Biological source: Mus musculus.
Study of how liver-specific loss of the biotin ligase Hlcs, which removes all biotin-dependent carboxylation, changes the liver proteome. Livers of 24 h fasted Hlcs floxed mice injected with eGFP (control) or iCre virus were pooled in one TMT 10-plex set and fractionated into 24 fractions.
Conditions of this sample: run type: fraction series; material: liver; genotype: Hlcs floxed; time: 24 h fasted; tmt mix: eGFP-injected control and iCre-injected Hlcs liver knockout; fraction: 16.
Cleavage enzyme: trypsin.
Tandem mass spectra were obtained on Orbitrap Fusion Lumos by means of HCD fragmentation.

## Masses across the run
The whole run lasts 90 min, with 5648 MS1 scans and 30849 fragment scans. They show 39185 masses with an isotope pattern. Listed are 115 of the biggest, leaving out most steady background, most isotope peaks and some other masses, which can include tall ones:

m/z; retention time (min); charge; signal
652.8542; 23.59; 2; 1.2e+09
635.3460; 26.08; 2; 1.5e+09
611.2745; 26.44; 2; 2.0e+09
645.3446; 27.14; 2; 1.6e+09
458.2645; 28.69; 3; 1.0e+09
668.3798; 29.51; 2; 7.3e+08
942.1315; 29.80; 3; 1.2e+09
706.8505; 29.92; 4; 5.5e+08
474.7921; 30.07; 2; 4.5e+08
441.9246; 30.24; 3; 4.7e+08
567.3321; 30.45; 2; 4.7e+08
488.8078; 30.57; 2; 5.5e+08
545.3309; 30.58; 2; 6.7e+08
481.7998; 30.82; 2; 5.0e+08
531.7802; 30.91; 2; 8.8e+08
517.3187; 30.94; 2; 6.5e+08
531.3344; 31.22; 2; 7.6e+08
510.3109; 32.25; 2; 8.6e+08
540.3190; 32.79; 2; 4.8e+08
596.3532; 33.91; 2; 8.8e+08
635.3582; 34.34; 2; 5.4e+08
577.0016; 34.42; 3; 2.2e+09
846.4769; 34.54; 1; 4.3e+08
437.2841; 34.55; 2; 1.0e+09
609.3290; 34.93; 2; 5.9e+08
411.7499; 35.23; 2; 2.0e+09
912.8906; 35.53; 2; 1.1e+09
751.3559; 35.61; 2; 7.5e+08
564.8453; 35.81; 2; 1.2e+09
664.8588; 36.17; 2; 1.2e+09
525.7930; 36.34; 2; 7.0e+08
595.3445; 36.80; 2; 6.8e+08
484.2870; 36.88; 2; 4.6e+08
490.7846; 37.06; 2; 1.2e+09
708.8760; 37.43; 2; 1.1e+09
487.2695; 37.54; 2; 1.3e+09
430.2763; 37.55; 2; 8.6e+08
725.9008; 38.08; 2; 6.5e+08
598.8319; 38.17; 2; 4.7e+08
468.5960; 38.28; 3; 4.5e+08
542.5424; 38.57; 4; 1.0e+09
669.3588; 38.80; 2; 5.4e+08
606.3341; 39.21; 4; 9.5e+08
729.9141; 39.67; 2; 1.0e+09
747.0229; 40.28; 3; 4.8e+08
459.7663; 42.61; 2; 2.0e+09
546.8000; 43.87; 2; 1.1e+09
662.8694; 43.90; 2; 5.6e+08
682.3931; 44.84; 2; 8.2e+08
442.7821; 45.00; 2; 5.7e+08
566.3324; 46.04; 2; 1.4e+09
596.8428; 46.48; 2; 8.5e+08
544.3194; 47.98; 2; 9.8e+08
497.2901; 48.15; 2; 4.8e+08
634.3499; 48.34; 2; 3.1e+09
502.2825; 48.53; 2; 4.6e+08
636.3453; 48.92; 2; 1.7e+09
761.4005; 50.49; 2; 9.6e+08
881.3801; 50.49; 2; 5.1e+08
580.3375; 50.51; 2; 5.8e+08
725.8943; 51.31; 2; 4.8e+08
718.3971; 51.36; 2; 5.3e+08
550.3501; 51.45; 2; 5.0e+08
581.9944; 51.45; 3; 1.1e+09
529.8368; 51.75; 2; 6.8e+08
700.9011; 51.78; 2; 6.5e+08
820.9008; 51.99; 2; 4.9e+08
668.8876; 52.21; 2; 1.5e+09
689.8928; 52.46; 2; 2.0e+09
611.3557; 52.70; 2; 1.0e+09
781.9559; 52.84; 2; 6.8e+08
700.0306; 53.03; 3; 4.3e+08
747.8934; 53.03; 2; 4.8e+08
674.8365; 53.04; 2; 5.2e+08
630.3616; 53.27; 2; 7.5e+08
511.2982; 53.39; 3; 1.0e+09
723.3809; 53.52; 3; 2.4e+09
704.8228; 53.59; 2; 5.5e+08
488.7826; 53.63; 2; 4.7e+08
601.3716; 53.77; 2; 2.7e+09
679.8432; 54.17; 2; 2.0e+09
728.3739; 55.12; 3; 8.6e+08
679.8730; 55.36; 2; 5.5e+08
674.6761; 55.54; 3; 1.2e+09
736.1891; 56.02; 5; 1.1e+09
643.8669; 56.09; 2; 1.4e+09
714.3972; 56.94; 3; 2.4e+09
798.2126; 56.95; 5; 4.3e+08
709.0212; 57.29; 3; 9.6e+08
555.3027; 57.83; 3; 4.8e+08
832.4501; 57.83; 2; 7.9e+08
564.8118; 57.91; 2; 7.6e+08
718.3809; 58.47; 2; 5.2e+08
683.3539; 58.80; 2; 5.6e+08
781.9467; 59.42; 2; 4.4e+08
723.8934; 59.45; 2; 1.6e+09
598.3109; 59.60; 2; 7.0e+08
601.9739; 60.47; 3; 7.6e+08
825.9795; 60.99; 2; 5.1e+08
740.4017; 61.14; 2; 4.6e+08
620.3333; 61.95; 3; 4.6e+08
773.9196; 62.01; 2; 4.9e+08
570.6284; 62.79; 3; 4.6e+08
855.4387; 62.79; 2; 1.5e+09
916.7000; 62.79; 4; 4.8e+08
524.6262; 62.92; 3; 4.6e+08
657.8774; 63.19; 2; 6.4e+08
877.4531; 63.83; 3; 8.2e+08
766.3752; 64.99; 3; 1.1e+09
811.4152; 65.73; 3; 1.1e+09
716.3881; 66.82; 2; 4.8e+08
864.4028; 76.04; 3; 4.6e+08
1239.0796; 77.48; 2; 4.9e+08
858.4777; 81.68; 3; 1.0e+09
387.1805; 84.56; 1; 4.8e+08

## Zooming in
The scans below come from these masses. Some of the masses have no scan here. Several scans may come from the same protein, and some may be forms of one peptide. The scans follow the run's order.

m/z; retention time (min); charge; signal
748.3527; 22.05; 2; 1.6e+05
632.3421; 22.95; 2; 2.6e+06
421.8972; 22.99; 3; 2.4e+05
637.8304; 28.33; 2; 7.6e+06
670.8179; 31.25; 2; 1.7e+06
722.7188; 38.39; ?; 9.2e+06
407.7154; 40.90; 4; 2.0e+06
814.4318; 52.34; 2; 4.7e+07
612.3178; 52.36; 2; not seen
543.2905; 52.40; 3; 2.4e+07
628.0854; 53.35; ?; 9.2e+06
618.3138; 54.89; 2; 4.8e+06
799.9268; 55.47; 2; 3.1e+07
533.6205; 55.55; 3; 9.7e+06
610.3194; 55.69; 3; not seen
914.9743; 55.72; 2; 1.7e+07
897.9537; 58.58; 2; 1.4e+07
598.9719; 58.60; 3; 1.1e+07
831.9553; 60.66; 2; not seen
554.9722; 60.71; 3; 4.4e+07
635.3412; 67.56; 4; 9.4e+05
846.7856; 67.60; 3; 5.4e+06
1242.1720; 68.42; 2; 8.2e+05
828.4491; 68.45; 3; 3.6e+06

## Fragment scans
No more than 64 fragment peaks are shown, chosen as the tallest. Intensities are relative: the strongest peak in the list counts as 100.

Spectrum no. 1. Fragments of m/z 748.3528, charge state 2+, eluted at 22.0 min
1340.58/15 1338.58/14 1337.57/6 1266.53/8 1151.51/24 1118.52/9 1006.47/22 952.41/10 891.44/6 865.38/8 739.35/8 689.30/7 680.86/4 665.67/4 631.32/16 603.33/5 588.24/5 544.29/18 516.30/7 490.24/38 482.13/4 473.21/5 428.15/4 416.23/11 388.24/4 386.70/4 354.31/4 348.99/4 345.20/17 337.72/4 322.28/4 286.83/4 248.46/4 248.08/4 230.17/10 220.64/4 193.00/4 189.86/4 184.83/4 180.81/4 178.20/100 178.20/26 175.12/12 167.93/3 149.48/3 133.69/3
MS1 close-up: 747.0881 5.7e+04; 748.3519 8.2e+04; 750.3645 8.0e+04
Best match: [TMT6plex]-DAQSPYDNSNR
Match probability: 0.99
Competing matches: none close
Assignments: 175.12 y1, 230.17 cleaved tag, 345.20 b1, 388.24 a2, 416.23 b2, 473.21 y4-NH3, 490.24 y4, 516.30 a3, 544.29 b3, 588.24 y5-NH3, 603.33 a4, 631.32 b4, 739.35 precursor-H2O^2, 865.38 y7, 891.44 b6, 952.41 y8, 1006.47 b7, 1151.51 y10

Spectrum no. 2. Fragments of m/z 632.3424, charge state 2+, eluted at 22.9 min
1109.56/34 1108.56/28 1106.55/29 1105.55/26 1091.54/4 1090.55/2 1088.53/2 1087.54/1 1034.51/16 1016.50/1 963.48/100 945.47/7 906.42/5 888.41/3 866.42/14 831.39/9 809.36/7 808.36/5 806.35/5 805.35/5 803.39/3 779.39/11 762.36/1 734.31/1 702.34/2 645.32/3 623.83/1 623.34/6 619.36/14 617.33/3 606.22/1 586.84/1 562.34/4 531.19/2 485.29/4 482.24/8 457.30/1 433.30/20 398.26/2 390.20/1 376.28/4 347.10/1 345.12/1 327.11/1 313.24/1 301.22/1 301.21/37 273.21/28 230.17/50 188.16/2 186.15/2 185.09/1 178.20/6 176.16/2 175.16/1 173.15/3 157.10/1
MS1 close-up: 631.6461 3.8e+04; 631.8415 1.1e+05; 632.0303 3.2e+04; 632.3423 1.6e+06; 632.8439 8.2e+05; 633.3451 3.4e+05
Best match: [TMT6plex]-APSC[Carbamidomethyl]GEGK[TMT6plex]
Match probability: 0.99
Competing matches: none close
Assignments: 157.10 int(PS-CO), 185.09 int(PS), 230.17 cleaved tag, 273.21 a1, 301.21 b1, 327.11 int(PSC[Carbamidomethyl]-H2O), 345.12 int(PSC[Carbamidomethyl]), 347.10 int(C[Carbamidomethyl]GE), 376.28 y1, 390.20 y5^2, 398.26 b2, 433.30 y2, 457.30 a3, 482.24 y7^2, 485.29 b3, 531.19 int(PSC[Carbamidomethyl]GE), 562.34 y3, 617.33 a4, 619.36 y4, 623.34 precursor-H2O^2, 623.83 precursor-NH3^2, 645.32 b4, 702.34 b5, 762.36 y5-NH3, 779.39 y5, 803.39 a6, 831.39 b6, 866.42 y6, 888.41 b7, 945.47 y7-H2O, 963.48 y7

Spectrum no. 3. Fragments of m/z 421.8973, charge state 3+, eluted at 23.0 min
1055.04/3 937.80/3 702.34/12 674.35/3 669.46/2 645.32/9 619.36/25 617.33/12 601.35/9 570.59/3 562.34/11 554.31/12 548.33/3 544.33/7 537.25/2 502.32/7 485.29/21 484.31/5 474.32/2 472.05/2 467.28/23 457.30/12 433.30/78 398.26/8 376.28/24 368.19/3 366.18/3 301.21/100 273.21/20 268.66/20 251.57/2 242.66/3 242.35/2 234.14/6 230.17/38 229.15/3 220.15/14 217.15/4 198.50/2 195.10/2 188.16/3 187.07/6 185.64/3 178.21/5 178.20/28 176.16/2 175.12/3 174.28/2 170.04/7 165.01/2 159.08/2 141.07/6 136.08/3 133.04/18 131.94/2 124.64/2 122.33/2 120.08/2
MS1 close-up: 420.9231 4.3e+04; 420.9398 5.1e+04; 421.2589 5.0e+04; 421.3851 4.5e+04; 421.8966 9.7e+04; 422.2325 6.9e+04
The same neutral mass as scan 2, at another charge and at about the same time. The peaks in common include that scan's b2, b3, b4, b5, y1, y2, y3 and y4.
Best match: [TMT6plex]-APSC[Carbamidomethyl]GEGK[TMT6plex]
Match probability: 0.99
Competing matches: none close
Assignments: 133.04 imm C(cam), 159.08 int(GE-CO), 187.07 int(GE), 217.15 y2^2, 230.17 cleaved tag, 273.21 a1, 301.21 b1, 376.28 y1, 398.26 b2, 433.30 y2, 457.30 a3, 467.28 b3-H2O, 485.29 b3, 544.33 y3-H2O, 562.34 y3, 601.35 y4-H2O, 617.33 a4, 619.36 y4, 645.32 b4, 674.35 a5, 702.34 b5

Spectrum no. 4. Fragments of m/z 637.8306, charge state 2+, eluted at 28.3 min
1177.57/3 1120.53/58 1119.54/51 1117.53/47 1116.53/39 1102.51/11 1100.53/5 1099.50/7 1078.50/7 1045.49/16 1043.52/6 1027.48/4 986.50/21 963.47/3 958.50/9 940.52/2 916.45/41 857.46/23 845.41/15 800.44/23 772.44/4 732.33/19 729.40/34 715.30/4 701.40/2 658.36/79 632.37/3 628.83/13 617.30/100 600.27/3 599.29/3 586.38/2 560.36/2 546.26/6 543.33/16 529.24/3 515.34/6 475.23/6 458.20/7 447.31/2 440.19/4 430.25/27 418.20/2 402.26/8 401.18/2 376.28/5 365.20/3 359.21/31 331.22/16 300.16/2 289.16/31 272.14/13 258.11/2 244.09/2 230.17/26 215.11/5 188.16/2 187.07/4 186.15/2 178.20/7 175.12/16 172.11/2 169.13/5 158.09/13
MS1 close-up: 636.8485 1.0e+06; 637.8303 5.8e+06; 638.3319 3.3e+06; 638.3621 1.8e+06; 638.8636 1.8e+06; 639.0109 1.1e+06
Best match: [TMT6plex]-EAIDAAGEGGR
Match probability: 0.99
Competing matches: none close
Assignments: 158.09 y1-NH3, 175.12 y1, 187.07 int(DA), 215.11 y2-NH3, 230.17 cleaved tag, 244.09 int(GEG), 258.11 int(DAA), 272.14 y3-NH3, 289.16 y3, 300.16 int(AID), 331.22 a1, 359.21 b1, 401.18 y4-NH3, 402.26 a2, 418.20 y4, 430.25 b2, 458.20 y5-NH3, 475.23 y5, 515.34 a3, 529.24 y6-NH3, 543.33 b3, 546.26 y6, 599.29 y7-H2O, 600.27 y7-NH3, 617.30 y7, 628.83 precursor-H2O^2, 658.36 b4, 701.40 a5, 715.30 y8-NH3, 729.40 b5, 732.33 y8, 772.44 a6, 800.44 b6, 845.41 y9, 857.46 b7, 916.45 y10, 958.50 a8, 986.50 b8, 1043.52 b9

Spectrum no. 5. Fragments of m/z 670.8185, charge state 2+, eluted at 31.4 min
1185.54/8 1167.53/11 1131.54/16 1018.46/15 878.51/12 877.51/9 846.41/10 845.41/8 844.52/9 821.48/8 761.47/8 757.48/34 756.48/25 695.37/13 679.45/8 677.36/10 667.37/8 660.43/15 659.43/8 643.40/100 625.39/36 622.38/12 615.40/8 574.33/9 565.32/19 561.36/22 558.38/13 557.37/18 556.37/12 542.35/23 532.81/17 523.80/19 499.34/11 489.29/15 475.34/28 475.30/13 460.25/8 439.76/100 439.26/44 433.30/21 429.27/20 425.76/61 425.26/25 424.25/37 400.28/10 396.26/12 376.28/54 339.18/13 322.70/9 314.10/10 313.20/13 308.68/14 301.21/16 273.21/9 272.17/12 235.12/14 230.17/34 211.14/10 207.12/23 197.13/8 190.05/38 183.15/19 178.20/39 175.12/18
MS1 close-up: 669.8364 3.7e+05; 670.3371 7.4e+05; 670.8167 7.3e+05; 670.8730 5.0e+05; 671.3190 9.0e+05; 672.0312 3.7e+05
Best match: [Acetyl]-M[Oxidation]EDSPTM[Oxidation]VK[TMT6plex]
Match probability: 0.90
Competing matches: none close
Assignments: 190.05 b1, 230.17 cleaved tag, 376.28 y1, 475.34 y2, 558.38 y3-CH4SO, 622.38 y3, 659.43 y4-CH4SO, 756.48 y5-CH4SO

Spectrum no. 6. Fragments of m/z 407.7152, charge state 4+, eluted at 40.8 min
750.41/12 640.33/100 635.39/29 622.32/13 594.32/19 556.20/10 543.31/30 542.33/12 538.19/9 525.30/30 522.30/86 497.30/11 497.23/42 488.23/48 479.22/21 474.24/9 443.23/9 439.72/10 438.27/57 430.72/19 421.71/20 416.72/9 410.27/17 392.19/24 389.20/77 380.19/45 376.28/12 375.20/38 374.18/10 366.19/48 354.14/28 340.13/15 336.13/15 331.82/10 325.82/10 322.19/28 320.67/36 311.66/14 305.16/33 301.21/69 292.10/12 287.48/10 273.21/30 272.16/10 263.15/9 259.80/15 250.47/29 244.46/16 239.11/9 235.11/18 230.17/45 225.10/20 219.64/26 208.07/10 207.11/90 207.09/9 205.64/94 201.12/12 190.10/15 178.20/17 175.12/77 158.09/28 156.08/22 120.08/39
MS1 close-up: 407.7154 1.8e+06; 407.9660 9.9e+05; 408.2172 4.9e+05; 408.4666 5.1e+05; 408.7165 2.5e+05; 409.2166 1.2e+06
Best match: [TMT6plex]-AHSN[Deamidated]HTDIISFR
Match probability: 0.99
Competing matches: none close
Assignments: 120.08 imm F, 158.09 y1-NH3, 175.12 y1, 201.12 int(IS), 207.09 int(HS-H2O), 207.11 int(SF-CO), 219.64 b2^2, 225.10 int(HS), 230.17 cleaved tag, 235.11 int(SF), 239.11 int(HT), 259.80 b5^3, 263.15 b3^2, 273.21 a1, 301.21 b1, 305.16 y2-NH3, 311.66 b4-H2O^2, 320.67 b4^2, 322.19 y2, 331.82 b7^3, 336.13 int(N[Deamidated]HT-H2O), 340.13 int(HSN[Deamidated]), 354.14 int(N[Deamidated]HT), 380.19 b5-H2O^2, 389.20 b5^2, 392.19 y3-NH3, 410.27 a2, 430.72 b6-H2O^2, 438.27 b2, 439.72 b6^2, 488.23 b7-H2O^2, 497.23 b7^2, 497.30 a3, 522.30 y4, 525.30 b3, 622.32 b4-H2O, 635.39 y5, 640.33 b4, 750.41 y6

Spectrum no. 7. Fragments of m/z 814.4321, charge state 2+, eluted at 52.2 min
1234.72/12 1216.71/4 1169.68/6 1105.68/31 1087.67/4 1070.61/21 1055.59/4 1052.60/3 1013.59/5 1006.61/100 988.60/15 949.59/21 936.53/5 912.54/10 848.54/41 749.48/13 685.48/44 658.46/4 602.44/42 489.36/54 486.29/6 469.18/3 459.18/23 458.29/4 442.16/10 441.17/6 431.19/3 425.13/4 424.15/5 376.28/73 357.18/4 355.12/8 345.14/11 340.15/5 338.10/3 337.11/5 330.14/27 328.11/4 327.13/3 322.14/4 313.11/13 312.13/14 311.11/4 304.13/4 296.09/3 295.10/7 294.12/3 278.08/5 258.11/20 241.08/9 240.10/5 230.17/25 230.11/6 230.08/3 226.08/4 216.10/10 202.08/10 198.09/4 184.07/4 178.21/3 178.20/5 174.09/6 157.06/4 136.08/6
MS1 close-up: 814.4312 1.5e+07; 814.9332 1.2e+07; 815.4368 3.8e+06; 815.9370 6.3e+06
Best match: NSQEVGTYM[Oxidation]LLK[TMT6plex]
Match probability: 0.99
Competing matches: none close
Assignments: 136.08 imm Y, 174.09 a2, 184.07 b2-H2O, 198.09 int(SQ-H2O), 202.08 b2, 216.10 int(SQ), 230.11 int(QE-CO), 230.17 cleaved tag, 240.10 int(QE-H2O), 258.11 int(QE), 304.13 int(GTY-H2O), 311.11 int(YM[Oxidation]), 312.13 b3-H2O, 313.11 b3-NH3, 322.14 int(GTY), 327.13 int(SQE-H2O), 330.14 b3, 345.14 int(SQE), 357.18 int(QEV), 376.28 y1, 431.19 a4, 441.17 b4-H2O, 442.16 b4-NH3, 459.18 b4, 469.18 int(GTYM[Oxidation]), 489.36 y2, 602.44 y3, 685.48 y4-CH4SO, 749.48 y4, 848.54 y5-CH4SO, 912.54 y5, 949.59 y6-CH4SO, 1006.61 y7-CH4SO, 1013.59 y6, 1052.60 y7-H2O, 1070.61 y7, 1105.68 y8-CH4SO, 1169.68 y8, 1234.72 y9-CH4SO

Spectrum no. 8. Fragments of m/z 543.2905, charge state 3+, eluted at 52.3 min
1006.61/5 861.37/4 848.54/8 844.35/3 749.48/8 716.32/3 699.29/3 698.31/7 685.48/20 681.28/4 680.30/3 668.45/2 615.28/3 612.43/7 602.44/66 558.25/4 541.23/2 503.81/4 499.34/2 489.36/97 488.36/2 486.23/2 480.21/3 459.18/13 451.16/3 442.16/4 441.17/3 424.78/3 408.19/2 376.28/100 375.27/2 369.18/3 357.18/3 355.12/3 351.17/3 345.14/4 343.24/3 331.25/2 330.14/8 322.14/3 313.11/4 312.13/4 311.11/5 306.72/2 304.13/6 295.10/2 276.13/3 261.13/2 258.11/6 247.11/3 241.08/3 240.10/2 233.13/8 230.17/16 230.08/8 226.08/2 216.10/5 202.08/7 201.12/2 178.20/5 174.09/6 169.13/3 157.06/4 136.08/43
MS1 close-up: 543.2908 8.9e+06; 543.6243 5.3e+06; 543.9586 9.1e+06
The same neutral mass as scan 7, in a different charge state and at about the same time. Recurring here: that scan's b2, b3, b4, y1, y2, y3 and y4.
Best match: NSQEVGTYM[Oxidation]LLK[TMT6plex]
Match probability: 0.99
Competing matches: none close
Assignments: 136.08 imm Y, 174.09 a2, 202.08 b2, 216.10 int(SQ), 230.17 cleaved tag, 233.13 int(M[Oxidation]L-CO), 240.10 int(QE-H2O), 258.11 int(QE), 261.13 int(M[Oxidation]L), 304.13 int(GTY-H2O), 311.11 int(YM[Oxidation]), 312.13 b3-H2O, 313.11 b3-NH3, 322.14 int(GTY), 330.14 b3, 345.14 int(SQE), 357.18 int(QEV), 376.28 y1, 441.17 b4-H2O, 442.16 b4-NH3, 459.18 b4, 489.36 y2, 541.23 b5-NH3, 558.25 b5, 602.44 y3, 615.28 b6, 685.48 y4-CH4SO, 698.31 b7-H2O, 699.29 b7-NH3, 716.32 b7, 749.48 y4, 848.54 y5-CH4SO, 861.37 b8-H2O, 1006.61 y7-CH4SO

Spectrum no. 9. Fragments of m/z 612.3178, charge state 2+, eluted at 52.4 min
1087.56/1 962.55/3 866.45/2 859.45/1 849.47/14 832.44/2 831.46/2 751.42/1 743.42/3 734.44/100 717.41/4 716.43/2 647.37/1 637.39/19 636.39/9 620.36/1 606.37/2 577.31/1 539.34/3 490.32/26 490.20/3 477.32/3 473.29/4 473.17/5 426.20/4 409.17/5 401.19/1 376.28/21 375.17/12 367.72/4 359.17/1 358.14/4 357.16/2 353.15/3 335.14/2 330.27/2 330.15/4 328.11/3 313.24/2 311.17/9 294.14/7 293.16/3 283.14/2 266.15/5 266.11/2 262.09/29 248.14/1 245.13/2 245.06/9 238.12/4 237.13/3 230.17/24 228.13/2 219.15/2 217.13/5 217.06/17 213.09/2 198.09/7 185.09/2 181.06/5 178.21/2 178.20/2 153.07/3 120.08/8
Best match: M[Oxidation]NLDPFNK[TMT6plex]
Match probability: 0.99
Competing matches: none close
Assignments: 120.08 imm F, 185.09 int(DP-CO), 198.09 b2-CH4SO, 213.09 int(DP), 217.13 int(PF-CO), 228.13 int(NL), 230.17 cleaved tag, 245.06 b2-NH3, 245.13 int(PF), 262.09 b2, 311.17 b3-CH4SO, 357.16 b3-H2O, 358.14 b3-NH3, 359.17 int(PFN), 367.72 y4^2, 375.17 b3, 376.28 y1, 426.20 b4-CH4SO, 473.17 b4-NH3, 473.29 y2-NH3, 490.20 b4, 490.32 y2, 620.36 y3-NH3, 637.39 y3, 716.43 y4-H2O, 717.41 y4-NH3, 734.44 y4, 831.46 y5-H2O, 832.44 y5-NH3, 849.47 y5, 962.55 y6

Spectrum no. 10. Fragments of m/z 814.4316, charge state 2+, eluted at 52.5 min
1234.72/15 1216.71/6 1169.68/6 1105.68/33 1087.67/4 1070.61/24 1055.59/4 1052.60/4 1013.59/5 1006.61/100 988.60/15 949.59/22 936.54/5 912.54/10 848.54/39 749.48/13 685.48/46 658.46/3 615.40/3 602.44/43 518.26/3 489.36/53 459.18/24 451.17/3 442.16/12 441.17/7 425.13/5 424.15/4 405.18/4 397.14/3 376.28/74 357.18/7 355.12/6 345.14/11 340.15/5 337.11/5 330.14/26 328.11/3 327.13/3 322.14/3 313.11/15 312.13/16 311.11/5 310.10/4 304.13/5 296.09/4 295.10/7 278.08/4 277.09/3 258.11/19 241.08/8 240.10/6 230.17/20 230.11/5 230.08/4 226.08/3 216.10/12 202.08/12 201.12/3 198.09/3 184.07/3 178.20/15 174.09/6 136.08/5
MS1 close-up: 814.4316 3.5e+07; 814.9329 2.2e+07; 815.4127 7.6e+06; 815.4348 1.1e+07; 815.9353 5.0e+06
The same precursor as scan 7 and at about the same time. Shared peaks include scan 7's y1, y2, y3, y4, y5, y6, y7 and y8.
Best match: NSQEVGTYM[Oxidation]LLK[TMT6plex]
Match probability: 0.99
Competing matches: none close
Assignments: 136.08 imm Y, 174.09 a2, 184.07 b2-H2O, 198.09 int(SQ-H2O), 202.08 b2, 216.10 int(SQ), 230.11 int(QE-CO), 230.17 cleaved tag, 240.10 int(QE-H2O), 258.11 int(QE), 304.13 int(GTY-H2O), 311.11 int(YM[Oxidation]), 312.13 b3-H2O, 313.11 b3-NH3, 322.14 int(GTY), 327.13 int(SQE-H2O), 330.14 b3, 345.14 int(SQE), 357.18 int(QEV), 376.28 y1, 441.17 b4-H2O, 442.16 b4-NH3, 459.18 b4, 489.36 y2, 602.44 y3, 685.48 y4-CH4SO, 749.48 y4, 848.54 y5-CH4SO, 912.54 y5, 949.59 y6-CH4SO, 1006.61 y7-CH4SO, 1013.59 y6, 1052.60 y7-H2O, 1070.61 y7, 1105.68 y8-CH4SO, 1169.68 y8, 1234.72 y9-CH4SO

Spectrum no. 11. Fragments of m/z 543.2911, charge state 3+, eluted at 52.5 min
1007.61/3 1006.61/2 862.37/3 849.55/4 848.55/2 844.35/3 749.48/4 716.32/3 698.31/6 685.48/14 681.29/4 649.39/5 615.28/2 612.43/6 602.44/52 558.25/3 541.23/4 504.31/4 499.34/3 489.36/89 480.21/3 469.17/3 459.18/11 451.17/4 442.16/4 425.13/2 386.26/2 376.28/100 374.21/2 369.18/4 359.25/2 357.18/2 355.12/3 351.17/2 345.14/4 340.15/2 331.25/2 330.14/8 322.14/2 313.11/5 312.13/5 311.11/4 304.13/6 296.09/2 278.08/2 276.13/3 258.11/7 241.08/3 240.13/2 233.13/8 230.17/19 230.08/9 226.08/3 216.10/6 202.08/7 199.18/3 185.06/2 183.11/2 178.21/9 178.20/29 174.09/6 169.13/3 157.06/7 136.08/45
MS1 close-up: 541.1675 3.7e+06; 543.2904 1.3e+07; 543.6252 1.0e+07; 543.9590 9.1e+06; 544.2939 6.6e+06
The same precursor as scan 8 and at about the same time. Recurring here: scan 8's b4, b5, b6, b7, y1, y2, y3 and y4.
Best match: NSQEVGTYM[Oxidation]LLK[TMT6plex]
Match probability: 0.99
Competing matches: none close
Assignments: 136.08 imm Y, 174.09 a2, 185.06 b2-NH3, 202.08 b2, 216.10 int(SQ), 230.17 cleaved tag, 258.11 int(QE), 304.13 int(GTY-H2O), 311.11 int(YM[Oxidation]), 312.13 b3-H2O, 313.11 b3-NH3, 322.14 int(GTY), 330.14 b3, 345.14 int(SQE), 357.18 int(QEV), 359.25 y1-NH3, 374.21 int(M[Oxidation]LL), 376.28 y1, 442.16 b4-NH3, 459.18 b4, 469.17 int(GTYM[Oxidation]), 489.36 y2, 541.23 b5-NH3, 558.25 b5, 602.44 y3, 615.28 b6, 685.48 y4-CH4SO, 698.31 b7-H2O, 716.32 b7, 749.48 y4, 848.55 y5-CH4SO, 1006.61 y7-CH4SO, 1007.61 y7-CH4SO iso1

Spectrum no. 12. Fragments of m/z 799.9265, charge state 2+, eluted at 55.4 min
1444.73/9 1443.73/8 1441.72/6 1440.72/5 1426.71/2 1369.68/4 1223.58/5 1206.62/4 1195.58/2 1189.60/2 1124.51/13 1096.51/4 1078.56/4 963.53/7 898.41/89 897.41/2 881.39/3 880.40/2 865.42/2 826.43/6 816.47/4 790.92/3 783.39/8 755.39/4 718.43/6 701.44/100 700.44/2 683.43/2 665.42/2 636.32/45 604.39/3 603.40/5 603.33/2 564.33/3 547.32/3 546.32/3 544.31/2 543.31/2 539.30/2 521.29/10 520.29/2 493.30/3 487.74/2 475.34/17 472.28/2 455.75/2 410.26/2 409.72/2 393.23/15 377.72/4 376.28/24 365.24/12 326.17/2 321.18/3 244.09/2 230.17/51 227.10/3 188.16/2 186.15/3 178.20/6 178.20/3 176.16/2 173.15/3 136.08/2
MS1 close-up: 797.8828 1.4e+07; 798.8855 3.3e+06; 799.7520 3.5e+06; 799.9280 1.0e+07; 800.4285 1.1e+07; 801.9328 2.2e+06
Best match: [TMT6plex]-YQDFDPEVK[TMT6plex]
Match probability: 0.99
Competing matches: none close
Assignments: 136.08 imm Y, 227.10 int(PE), 230.17 cleaved tag, 244.09 int(QD), 326.17 int(PEV), 365.24 a1, 376.28 y1, 393.23 b1, 475.34 y2, 493.30 a2, 521.29 b2, 604.39 y3, 636.32 b3, 683.43 y4-H2O, 701.44 y4, 755.39 a4, 783.39 b4, 790.92 precursor-H2O^2, 816.47 y5, 880.40 b5-H2O, 881.39 b5-NH3, 898.41 b5, 963.53 y6, 1078.56 y7, 1096.51 a7, 1124.51 b7, 1189.60 y8-NH3, 1195.58 a8, 1206.62 y8, 1223.58 b8

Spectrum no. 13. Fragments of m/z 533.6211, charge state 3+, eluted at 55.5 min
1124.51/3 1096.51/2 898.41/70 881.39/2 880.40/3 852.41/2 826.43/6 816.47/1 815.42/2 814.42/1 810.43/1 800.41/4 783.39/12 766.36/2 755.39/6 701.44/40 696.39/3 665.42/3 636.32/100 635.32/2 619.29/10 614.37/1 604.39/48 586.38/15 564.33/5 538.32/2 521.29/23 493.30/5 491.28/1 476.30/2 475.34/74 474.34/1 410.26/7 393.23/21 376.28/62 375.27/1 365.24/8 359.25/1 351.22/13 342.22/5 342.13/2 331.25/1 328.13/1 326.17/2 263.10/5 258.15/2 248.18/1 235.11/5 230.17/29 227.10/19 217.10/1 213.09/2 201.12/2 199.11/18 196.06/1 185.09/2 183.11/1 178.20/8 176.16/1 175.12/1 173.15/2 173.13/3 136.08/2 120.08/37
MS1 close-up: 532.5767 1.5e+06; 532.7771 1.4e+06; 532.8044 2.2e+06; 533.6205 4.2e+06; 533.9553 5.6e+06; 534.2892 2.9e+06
Same neutral mass as scan 12, in a different charge state and at about the same time. Shared peaks include scan 12's b4, b5, b7, y1, y2, y3, y4 and y5.
Best match: [TMT6plex]-YQDFDPEVK[TMT6plex]
Match probability: 0.99
Competing matches: none close
Assignments: 120.08 imm F, 136.08 imm Y, 185.09 int(DP-CO), 199.11 int(PE-CO), 213.09 int(DP), 227.10 int(PE), 230.17 cleaved tag, 235.11 int(DF-CO), 263.10 int(DF), 326.17 int(PEV), 342.13 int(DPE), 342.22 y4-H2O^2, 351.22 y4^2, 359.25 y1-NH3, 365.24 a1, 376.28 y1, 393.23 b1, 475.34 y2, 493.30 a2, 521.29 b2, 586.38 y3-H2O, 604.39 y3, 619.29 b3-NH3, 636.32 b3, 701.44 y4, 755.39 a4, 766.36 b4-NH3, 783.39 b4, 816.47 y5, 880.40 b5-H2O, 881.39 b5-NH3, 898.41 b5, 1096.51 a7, 1124.51 b7

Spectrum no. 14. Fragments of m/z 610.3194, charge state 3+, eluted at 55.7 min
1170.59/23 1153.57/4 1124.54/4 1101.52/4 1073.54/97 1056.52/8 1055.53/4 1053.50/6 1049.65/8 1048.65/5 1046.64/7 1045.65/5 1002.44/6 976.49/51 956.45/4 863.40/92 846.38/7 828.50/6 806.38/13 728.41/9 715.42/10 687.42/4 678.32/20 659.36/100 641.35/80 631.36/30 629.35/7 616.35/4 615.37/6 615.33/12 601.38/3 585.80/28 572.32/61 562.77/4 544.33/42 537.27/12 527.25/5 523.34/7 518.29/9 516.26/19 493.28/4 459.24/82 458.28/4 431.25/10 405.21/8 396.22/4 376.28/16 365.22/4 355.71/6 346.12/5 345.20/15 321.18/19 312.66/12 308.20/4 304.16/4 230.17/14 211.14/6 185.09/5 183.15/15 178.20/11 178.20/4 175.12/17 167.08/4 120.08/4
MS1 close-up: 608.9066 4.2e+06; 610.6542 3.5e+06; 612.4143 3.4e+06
Best match: [TMT6plex]-DNLSPPLGQC[Carbamidomethyl]LTER
Match probability: 0.99
Competing matches: none close
Assignments: 167.08 int(SP-H2O), 175.12 y1, 183.15 int(PL-CO), 185.09 int(SP), 211.14 int(PL), 230.17 cleaved tag, 304.16 y2, 308.20 int(PPL), 345.20 b1, 346.12 int(GQC[Carbamidomethyl]), 365.22 int(PPLG), 396.22 int(PLGQ), 405.21 y3, 431.25 a2, 459.24 b2, 493.28 int(PPLGQ), 518.29 y4, 537.27 y9^2, 544.33 a3, 572.32 b3, 585.80 y10^2, 631.36 a4, 641.35 b4-H2O, 659.36 b4, 678.32 y5, 806.38 y6, 846.38 y7-NH3, 863.40 y7, 976.49 y8, 1055.53 y9-H2O, 1056.52 y9-NH3, 1073.54 y9, 1153.57 y10-NH3, 1170.59 y10

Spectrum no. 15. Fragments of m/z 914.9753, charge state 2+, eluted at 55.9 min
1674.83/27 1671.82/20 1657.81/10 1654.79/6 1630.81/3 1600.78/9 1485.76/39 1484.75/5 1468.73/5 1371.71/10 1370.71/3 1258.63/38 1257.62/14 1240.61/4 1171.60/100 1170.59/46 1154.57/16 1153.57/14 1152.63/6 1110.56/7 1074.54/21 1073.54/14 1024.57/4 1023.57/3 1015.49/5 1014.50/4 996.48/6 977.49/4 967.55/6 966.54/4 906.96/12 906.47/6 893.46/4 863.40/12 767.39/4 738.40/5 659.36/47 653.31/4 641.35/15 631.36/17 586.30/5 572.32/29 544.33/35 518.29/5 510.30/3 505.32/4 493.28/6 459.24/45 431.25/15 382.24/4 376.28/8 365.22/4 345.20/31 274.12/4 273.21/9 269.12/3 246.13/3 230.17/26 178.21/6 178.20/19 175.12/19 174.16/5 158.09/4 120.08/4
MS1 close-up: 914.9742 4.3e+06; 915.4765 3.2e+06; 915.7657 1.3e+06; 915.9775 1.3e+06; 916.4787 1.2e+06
The same neutral mass as scan 14, at another charge and at about the same time. The peaks in common include scan 14's b2, b3, b4, y1, y4, y7, y9 and y10.
Best match: [TMT6plex]-DNLSPPLGQC[Carbamidomethyl]LTER
Match probability: 0.99
Competing matches: none close
Assignments: 158.09 y1-NH3, 175.12 y1, 230.17 cleaved tag, 246.13 int(C[Carbamidomethyl]L-CO), 274.12 int(C[Carbamidomethyl]L), 345.20 b1, 365.22 int(PPLG), 431.25 a2, 459.24 b2, 493.28 int(PPLGQ), 518.29 y4, 544.33 a3, 572.32 b3, 631.36 a4, 641.35 b4-H2O, 653.31 int(PPLGQC[Carbamidomethyl]), 659.36 b4, 738.40 b5-H2O, 863.40 y7, 966.54 b7, 1023.57 b8, 1024.57 b8 iso1, 1073.54 y9, 1153.57 y10-NH3, 1154.57 y10-NH3 iso1, 1170.59 y10, 1257.62 y11, 1370.71 y12, 1484.75 y13

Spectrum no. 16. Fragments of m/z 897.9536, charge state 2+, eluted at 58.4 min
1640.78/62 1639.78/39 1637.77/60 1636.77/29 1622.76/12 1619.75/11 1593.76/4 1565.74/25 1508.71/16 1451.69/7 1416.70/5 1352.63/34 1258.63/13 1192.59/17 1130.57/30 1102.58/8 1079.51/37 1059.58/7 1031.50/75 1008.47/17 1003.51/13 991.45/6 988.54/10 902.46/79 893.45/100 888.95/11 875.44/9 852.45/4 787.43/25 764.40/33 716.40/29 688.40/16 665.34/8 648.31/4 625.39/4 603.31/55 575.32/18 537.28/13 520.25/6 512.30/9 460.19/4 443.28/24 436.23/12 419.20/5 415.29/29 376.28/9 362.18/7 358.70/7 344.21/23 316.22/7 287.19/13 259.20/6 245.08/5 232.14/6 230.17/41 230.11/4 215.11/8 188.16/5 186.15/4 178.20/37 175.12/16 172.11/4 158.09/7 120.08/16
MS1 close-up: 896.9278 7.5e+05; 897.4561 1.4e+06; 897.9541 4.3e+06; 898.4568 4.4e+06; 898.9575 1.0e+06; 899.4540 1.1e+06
Best match: [TMT6plex]-GGVC[Carbamidomethyl]IADEVQTGFGR
Match probability: 0.99
Competing matches: none close
Assignments: 120.08 imm F, 158.09 y1-NH3, 175.12 y1, 215.11 y2-NH3, 230.11 int(QT), 230.17 cleaved tag, 232.14 y2, 245.08 int(DE), 259.20 a1, 287.19 b1, 316.22 a2, 344.21 b2, 362.18 y3-NH3, 415.29 a3, 419.20 y4-NH3, 436.23 y4, 443.28 b3, 460.19 int(C[Carbamidomethyl]IAD), 520.25 y5-NH3, 537.28 y5, 575.32 a4, 603.31 b4, 648.31 y6-NH3, 665.34 y6, 688.40 a5, 716.40 b5, 764.40 y7, 787.43 b6, 875.44 y8-H2O, 888.95 precursor-H2O^2, 893.45 y8, 902.46 b7, 991.45 y9-NH3, 1003.51 a8, 1008.47 y9, 1031.50 b8, 1079.51 y10, 1102.58 a9, 1130.57 b9, 1192.59 y11, 1258.63 b10, 1352.63 y12, 1416.70 b12, 1451.69 y13, 1508.71 y14

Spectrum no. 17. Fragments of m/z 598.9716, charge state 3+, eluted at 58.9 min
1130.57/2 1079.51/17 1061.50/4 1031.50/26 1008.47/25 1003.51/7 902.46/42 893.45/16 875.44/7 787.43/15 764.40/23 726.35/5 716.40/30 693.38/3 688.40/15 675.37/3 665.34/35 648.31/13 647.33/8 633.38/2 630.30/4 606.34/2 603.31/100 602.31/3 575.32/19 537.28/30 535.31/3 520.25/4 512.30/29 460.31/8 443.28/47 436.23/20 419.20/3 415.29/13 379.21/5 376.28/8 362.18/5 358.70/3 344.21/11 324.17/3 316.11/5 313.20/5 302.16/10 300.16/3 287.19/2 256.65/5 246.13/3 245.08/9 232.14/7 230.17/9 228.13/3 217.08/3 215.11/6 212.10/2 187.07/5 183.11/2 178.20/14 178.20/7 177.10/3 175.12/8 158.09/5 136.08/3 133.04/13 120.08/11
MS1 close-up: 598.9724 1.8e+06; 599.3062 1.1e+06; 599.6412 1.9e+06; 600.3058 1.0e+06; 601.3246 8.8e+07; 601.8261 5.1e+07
The same neutral mass as scan 16, in a different charge state. The peaks in common include that scan's y2, y4, y5, y6, y7, y8, y9 and y10.
Best match: [TMT6plex]-GGVC[Carbamidomethyl]IADEVQTGFGR
Match probability: 0.99
Competing matches: none close
Assignments: 120.08 imm F, 133.04 imm C(cam), 158.09 y1-NH3, 175.12 y1, 187.07 int(AD), 215.11 y2-NH3, 217.08 int(DE-CO), 228.13 int(VQ), 230.17 cleaved tag, 232.14 y2, 245.08 int(DE), 287.19 b1, 300.16 int(IAD), 316.11 int(ADE), 324.17 y6-H2O^2, 344.21 b2, 362.18 y3-NH3, 379.21 y3, 415.29 a3, 419.20 y4-NH3, 436.23 y4, 443.28 b3, 520.25 y5-NH3, 537.28 y5, 575.32 a4, 603.31 b4, 647.33 y6-H2O, 648.31 y6-NH3, 665.34 y6, 688.40 a5, 716.40 b5, 726.35 y13^2, 764.40 y7, 787.43 b6, 875.44 y8-H2O, 893.45 y8, 902.46 b7, 1003.51 a8, 1008.47 y9, 1031.50 b8, 1061.50 y10-H2O, 1079.51 y10, 1130.57 b9

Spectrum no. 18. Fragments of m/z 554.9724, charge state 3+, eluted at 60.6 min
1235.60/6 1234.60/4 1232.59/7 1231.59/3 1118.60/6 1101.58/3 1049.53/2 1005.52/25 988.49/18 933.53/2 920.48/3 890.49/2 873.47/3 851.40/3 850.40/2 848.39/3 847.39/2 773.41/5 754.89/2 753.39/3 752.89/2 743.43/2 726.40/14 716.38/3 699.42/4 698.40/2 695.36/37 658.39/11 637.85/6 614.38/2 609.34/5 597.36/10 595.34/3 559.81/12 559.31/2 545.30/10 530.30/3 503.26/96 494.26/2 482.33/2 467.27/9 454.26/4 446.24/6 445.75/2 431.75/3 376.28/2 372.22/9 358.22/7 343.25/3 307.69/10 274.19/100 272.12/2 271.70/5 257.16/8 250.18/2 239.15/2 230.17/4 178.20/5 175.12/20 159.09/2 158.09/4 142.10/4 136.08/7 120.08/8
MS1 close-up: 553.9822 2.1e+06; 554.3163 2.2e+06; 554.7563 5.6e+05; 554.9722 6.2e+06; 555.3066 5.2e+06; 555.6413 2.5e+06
Best match: [TMT6plex]-LRDEFDIVGDVR
Match probability: 0.99
Competing matches: none close
Assignments: 120.08 imm F, 158.09 y1-NH3, 175.12 y1, 230.17 cleaved tag, 250.18 b2^2, 257.16 y2-NH3, 272.12 int(VGD), 274.19 y2, 307.69 b3^2, 343.25 b1, 372.22 b4^2, 445.75 b5^2, 446.24 y4, 482.33 b2-NH3, 494.26 b6-H2O^2, 503.26 b6^2, 545.30 y5, 559.81 b7^2, 597.36 b3-NH3, 609.34 b8^2, 614.38 b3, 637.85 b9^2, 658.39 y6, 695.36 b10^2, 726.40 b4-NH3, 743.43 b4, 773.41 y7, 873.47 b5-NH3, 890.49 b5, 920.48 y8, 988.49 b6-NH3, 1005.52 b6, 1049.53 y9, 1101.58 b7-NH3, 1118.60 b7

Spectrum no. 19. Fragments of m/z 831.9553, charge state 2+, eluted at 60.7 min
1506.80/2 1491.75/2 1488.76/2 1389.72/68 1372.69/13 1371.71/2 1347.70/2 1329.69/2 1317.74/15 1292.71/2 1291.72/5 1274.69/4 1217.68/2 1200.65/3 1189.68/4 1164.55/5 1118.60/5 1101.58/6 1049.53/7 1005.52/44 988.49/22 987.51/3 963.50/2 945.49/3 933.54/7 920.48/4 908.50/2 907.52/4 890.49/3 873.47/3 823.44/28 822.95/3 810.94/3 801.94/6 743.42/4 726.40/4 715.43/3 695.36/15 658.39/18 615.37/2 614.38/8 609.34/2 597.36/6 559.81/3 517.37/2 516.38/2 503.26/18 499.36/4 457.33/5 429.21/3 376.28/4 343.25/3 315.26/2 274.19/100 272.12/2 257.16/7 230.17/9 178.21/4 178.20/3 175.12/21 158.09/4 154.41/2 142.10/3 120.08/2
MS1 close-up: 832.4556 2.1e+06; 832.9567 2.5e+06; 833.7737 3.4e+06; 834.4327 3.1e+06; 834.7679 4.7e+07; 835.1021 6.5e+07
The same neutral mass as scan 18, in a different charge state and at about the same time. The peaks in common include that scan's b7^2, b8^2, b10^2, y1, y2, y6, y8 and y9.
Best match: [TMT6plex]-LRDEFDIVGDVR
Match probability: 0.99
Competing matches: none close
Assignments: 120.08 imm F, 158.09 y1-NH3, 175.12 y1, 230.17 cleaved tag, 257.16 y2-NH3, 272.12 int(VGD), 274.19 y2, 315.26 a1, 343.25 b1, 429.21 y4-NH3, 499.36 b2, 503.26 b6^2, 559.81 b7^2, 597.36 b3-NH3, 609.34 b8^2, 614.38 b3, 658.39 y6, 695.36 b10^2, 715.43 a4, 726.40 b4-NH3, 743.42 b4, 822.95 precursor-H2O^2, 823.44 precursor-NH3^2, 873.47 b5-NH3, 890.49 b5, 920.48 y8, 987.51 b6-H2O, 988.49 b6-NH3, 1005.52 b6, 1049.53 y9, 1101.58 b7-NH3, 1118.60 b7, 1164.55 y10, 1189.68 a8, 1200.65 b8-NH3, 1217.68 b8, 1274.69 b9, 1371.71 b10-H2O, 1372.69 b10-NH3, 1389.72 b10

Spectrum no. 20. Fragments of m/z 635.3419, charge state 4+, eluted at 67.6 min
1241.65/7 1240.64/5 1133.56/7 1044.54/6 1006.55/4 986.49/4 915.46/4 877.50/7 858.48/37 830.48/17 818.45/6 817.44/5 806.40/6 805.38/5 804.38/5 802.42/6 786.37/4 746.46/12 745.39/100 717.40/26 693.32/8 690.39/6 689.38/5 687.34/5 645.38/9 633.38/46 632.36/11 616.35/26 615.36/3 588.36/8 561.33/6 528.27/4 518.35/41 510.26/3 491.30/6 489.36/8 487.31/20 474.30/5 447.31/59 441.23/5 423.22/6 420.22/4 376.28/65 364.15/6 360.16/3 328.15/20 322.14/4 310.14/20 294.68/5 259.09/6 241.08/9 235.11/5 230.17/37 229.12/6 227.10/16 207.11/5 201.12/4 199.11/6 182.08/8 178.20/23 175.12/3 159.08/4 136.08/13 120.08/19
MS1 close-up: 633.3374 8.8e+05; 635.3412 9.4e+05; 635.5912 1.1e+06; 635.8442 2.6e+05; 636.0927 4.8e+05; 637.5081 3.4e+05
Best match: K[TMT6plex]EEEIPETISFEMLDAAK[TMT6plex]
Match probability: 0.95
Competing matches: none close
Assignments: 120.08 imm F, 199.11 int(PE-CO), 201.12 int(IS), 207.11 int(SF-CO), 227.10 int(PE), 229.12 int(LD), 230.17 cleaved tag, 235.11 int(SF), 241.08 int(EE-H2O), 259.09 int(EE), 310.14 int(PET-H2O), 328.15 int(PET), 360.16 int(MLD), 364.15 int(SFE), 376.28 y1, 441.23 int(IPET), 447.31 y2, 487.31 b2, 518.35 y3, 528.27 int(PETIS), 588.36 a3, 615.36 y4-H2O, 616.35 b3, 633.38 y4, 717.40 a4, 745.39 b4, 746.46 y5, 830.48 a5, 858.48 b5, 877.50 y6, 1006.55 y7, 1240.64 y9, 1241.65 y9 iso1

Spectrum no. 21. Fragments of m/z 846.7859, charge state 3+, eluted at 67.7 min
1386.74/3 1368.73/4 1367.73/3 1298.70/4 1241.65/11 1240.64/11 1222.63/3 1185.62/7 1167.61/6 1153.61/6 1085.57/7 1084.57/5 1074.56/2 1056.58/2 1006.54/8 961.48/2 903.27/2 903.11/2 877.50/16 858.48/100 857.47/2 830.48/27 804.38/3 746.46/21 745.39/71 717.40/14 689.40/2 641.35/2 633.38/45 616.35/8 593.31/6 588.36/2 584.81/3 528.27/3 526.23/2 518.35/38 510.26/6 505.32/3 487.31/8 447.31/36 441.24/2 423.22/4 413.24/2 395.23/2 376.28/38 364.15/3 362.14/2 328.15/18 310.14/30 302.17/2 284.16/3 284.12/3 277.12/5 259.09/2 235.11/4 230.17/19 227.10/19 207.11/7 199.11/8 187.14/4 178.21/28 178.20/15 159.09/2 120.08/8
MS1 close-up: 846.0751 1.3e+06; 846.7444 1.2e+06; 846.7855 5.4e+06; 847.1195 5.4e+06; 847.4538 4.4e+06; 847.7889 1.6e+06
The same neutral mass as scan 20, at another charge and at about the same time. The peaks in common include scan 20's y1, y2, y3, y4, y5, y6, y7 and y9.
Best match: K[TMT6plex]EEEIPETISFEMLDAAK[TMT6plex]
Match probability: 0.95
Competing matches: none close
Assignments: 120.08 imm F, 199.11 int(PE-CO), 207.11 int(SF-CO), 227.10 int(PE), 230.17 cleaved tag, 235.11 int(SF), 259.09 int(EE), 277.12 int(FE), 284.16 int(TIS-H2O), 302.17 int(TIS), 310.14 int(PET-H2O), 328.15 int(PET), 364.15 int(SFE), 376.28 y1, 441.24 int(IPET), 447.31 y2, 487.31 b2, 518.35 y3, 528.27 int(PETIS), 588.36 a3, 593.31 b8^2, 616.35 b3, 633.38 y4, 717.40 a4, 745.39 b4, 746.46 y5, 830.48 a5, 858.48 b5, 877.50 y6, 1006.54 y7, 1056.58 a7, 1084.57 b7, 1085.57 b7 iso1, 1153.61 y8, 1167.61 b8-H2O, 1185.62 b8, 1222.63 y9-H2O, 1240.64 y9, 1241.65 y9 iso1, 1298.70 b9, 1367.73 b10-H2O, 1368.73 b10-H2O iso1

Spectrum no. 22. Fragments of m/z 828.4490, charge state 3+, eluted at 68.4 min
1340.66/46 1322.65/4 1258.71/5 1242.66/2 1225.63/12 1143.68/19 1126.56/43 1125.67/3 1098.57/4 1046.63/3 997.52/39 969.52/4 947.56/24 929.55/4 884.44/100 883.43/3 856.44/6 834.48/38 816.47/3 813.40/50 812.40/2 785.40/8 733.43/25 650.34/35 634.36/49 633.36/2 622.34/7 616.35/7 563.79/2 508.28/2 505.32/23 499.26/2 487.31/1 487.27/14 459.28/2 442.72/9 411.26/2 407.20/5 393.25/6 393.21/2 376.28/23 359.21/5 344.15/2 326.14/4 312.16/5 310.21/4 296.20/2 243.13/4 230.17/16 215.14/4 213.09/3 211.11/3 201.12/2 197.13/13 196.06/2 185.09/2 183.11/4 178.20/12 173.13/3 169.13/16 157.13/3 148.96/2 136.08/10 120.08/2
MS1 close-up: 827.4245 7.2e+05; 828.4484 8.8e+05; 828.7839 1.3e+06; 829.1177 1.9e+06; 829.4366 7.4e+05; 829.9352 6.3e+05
Best match: [TMT6plex]-EQYYAIEVDPVLTVEEK[TMT6plex]
Match probability: 0.99
Competing matches: none close
Assignments: 136.08 imm Y, 169.13 int(PV-CO), 173.13 int(TV-CO), 183.11 int(TV-H2O), 185.09 int(DP-CO), 197.13 int(PV), 201.12 int(TV), 213.09 int(DP), 215.14 int(LT), 230.17 cleaved tag, 243.13 int(IE), 310.21 int(PVL), 312.16 int(VDP), 326.14 int(EVD-H2O), 344.15 int(EVD), 359.21 b1, 376.28 y1, 411.26 int(PVLT), 459.28 a2, 487.27 b2, 487.31 y2-H2O, 505.32 y2, 616.35 y3-H2O, 622.34 a3, 634.36 y3, 650.34 b3, 733.43 y4, 785.40 a4, 813.40 b4, 816.47 y5-H2O, 834.48 y5, 856.44 a5, 884.44 b5, 929.55 y6-H2O, 947.56 y6, 969.52 a6, 997.52 b6, 1046.63 y7, 1098.57 a7, 1125.67 y8-H2O, 1126.56 b7, 1143.68 y8, 1225.63 b8, 1258.71 y9, 1322.65 b9-H2O, 1340.66 b9

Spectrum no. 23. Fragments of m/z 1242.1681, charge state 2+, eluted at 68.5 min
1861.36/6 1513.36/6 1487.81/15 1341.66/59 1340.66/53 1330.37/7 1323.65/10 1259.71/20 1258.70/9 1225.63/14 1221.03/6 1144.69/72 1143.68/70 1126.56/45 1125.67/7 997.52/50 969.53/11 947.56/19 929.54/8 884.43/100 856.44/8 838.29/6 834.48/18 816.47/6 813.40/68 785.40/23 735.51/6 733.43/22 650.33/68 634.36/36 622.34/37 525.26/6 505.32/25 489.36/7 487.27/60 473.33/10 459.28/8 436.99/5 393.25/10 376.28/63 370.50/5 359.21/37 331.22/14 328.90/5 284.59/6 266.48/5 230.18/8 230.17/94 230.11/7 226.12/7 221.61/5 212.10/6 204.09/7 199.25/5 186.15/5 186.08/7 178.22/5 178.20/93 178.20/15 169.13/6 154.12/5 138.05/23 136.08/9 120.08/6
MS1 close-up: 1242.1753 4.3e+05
Same neutral mass as scan 22, at another charge and at about the same time. The peaks in common include that scan's y1, y2, y3, y4, y5, y6, y8 and y9.
Best match: [TMT6plex]-EQYYAIEVDPVLTVEEK[TMT6plex]
Match probability: 0.99
Competing matches: none close
Assignments: 136.08 imm Y, 230.17 cleaved tag, 331.22 a1, 359.21 b1, 376.28 y1, 459.28 a2, 487.27 b2, 505.32 y2, 622.34 a3, 634.36 y3, 650.33 b3, 733.43 y4, 785.40 a4, 813.40 b4, 816.47 y5-H2O, 834.48 y5, 856.44 a5, 884.43 b5, 947.56 y6, 969.53 a6, 997.52 b6, 1125.67 y8-H2O, 1126.56 b7, 1143.68 y8, 1144.69 y8 iso1, 1225.63 b8, 1258.70 y9, 1340.66 b9, 1341.66 b9 iso1

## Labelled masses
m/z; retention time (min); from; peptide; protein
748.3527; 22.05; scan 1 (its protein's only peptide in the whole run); [TMT6plex]-DAQSPYDNSNR; Il6ra (rests on one peptide)
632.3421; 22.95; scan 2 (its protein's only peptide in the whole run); [TMT6plex]-APSC[Carbamidomethyl]GEGK[TMT6plex]; Ciapin1 (rests on one peptide)
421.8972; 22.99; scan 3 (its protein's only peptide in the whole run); [TMT6plex]-APSC[Carbamidomethyl]GEGK[TMT6plex]; Ciapin1 (rests on one peptide)
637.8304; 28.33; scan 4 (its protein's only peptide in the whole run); [TMT6plex]-EAIDAAGEGGR; Eef1akmt1 (rests on one peptide)
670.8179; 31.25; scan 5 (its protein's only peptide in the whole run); [Acetyl]-M[Oxidation]EDSPTM[Oxidation]VK[TMT6plex]; Slc14a1 (rests on one peptide)
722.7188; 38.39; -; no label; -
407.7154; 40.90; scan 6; [TMT6plex]-AHSN[Deamidated]HTDIISFR; Agxt2
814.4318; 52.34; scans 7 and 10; NSQEVGTYM[Oxidation]LLK[TMT6plex]; Agxt2
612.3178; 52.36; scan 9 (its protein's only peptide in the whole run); M[Oxidation]NLDPFNK[TMT6plex]; Abcc2 (rests on one peptide)
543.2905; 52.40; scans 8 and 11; NSQEVGTYM[Oxidation]LLK[TMT6plex]; Agxt2
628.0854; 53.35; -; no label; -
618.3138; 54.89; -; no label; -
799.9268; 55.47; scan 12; [TMT6plex]-YQDFDPEVK[TMT6plex]; F2
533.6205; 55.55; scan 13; [TMT6plex]-YQDFDPEVK[TMT6plex]; F2
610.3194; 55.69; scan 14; [TMT6plex]-DNLSPPLGQC[Carbamidomethyl]LTER; F2
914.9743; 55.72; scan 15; [TMT6plex]-DNLSPPLGQC[Carbamidomethyl]LTER; F2
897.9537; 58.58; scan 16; [TMT6plex]-GGVC[Carbamidomethyl]IADEVQTGFGR; Agxt2
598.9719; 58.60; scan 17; [TMT6plex]-GGVC[Carbamidomethyl]IADEVQTGFGR; Agxt2
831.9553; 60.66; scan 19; [TMT6plex]-LRDEFDIVGDVR; Agxt2
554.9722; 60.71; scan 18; [TMT6plex]-LRDEFDIVGDVR; Agxt2
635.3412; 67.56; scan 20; K[TMT6plex]EEEIPETISFEMLDAAK[TMT6plex]; Fam162a
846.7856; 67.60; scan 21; K[TMT6plex]EEEIPETISFEMLDAAK[TMT6plex]; Fam162a
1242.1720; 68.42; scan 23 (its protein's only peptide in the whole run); [TMT6plex]-EQYYAIEVDPVLTVEEK[TMT6plex]; Nt5c3a (rests on one peptide)
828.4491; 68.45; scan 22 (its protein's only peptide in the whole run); [TMT6plex]-EQYYAIEVDPVLTVEEK[TMT6plex]; Nt5c3a (rests on one peptide)

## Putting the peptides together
- Scans 6, 7, 8, 10, 11, 16, 17, 18 and 19: 4 peptides of Alanine--glyoxylate aminotransferase 2, mitochondrial (Agxt2, Q3UEG6). These scans cover residues 182-193, 313-327, 405-416 and 420-431 of its 513 residues.
- Scans 12, 13, 14 and 15: 2 peptides of Prothrombin (F2, P19221). These scans cover residues 206-219 and 250-258 of its 618 residues.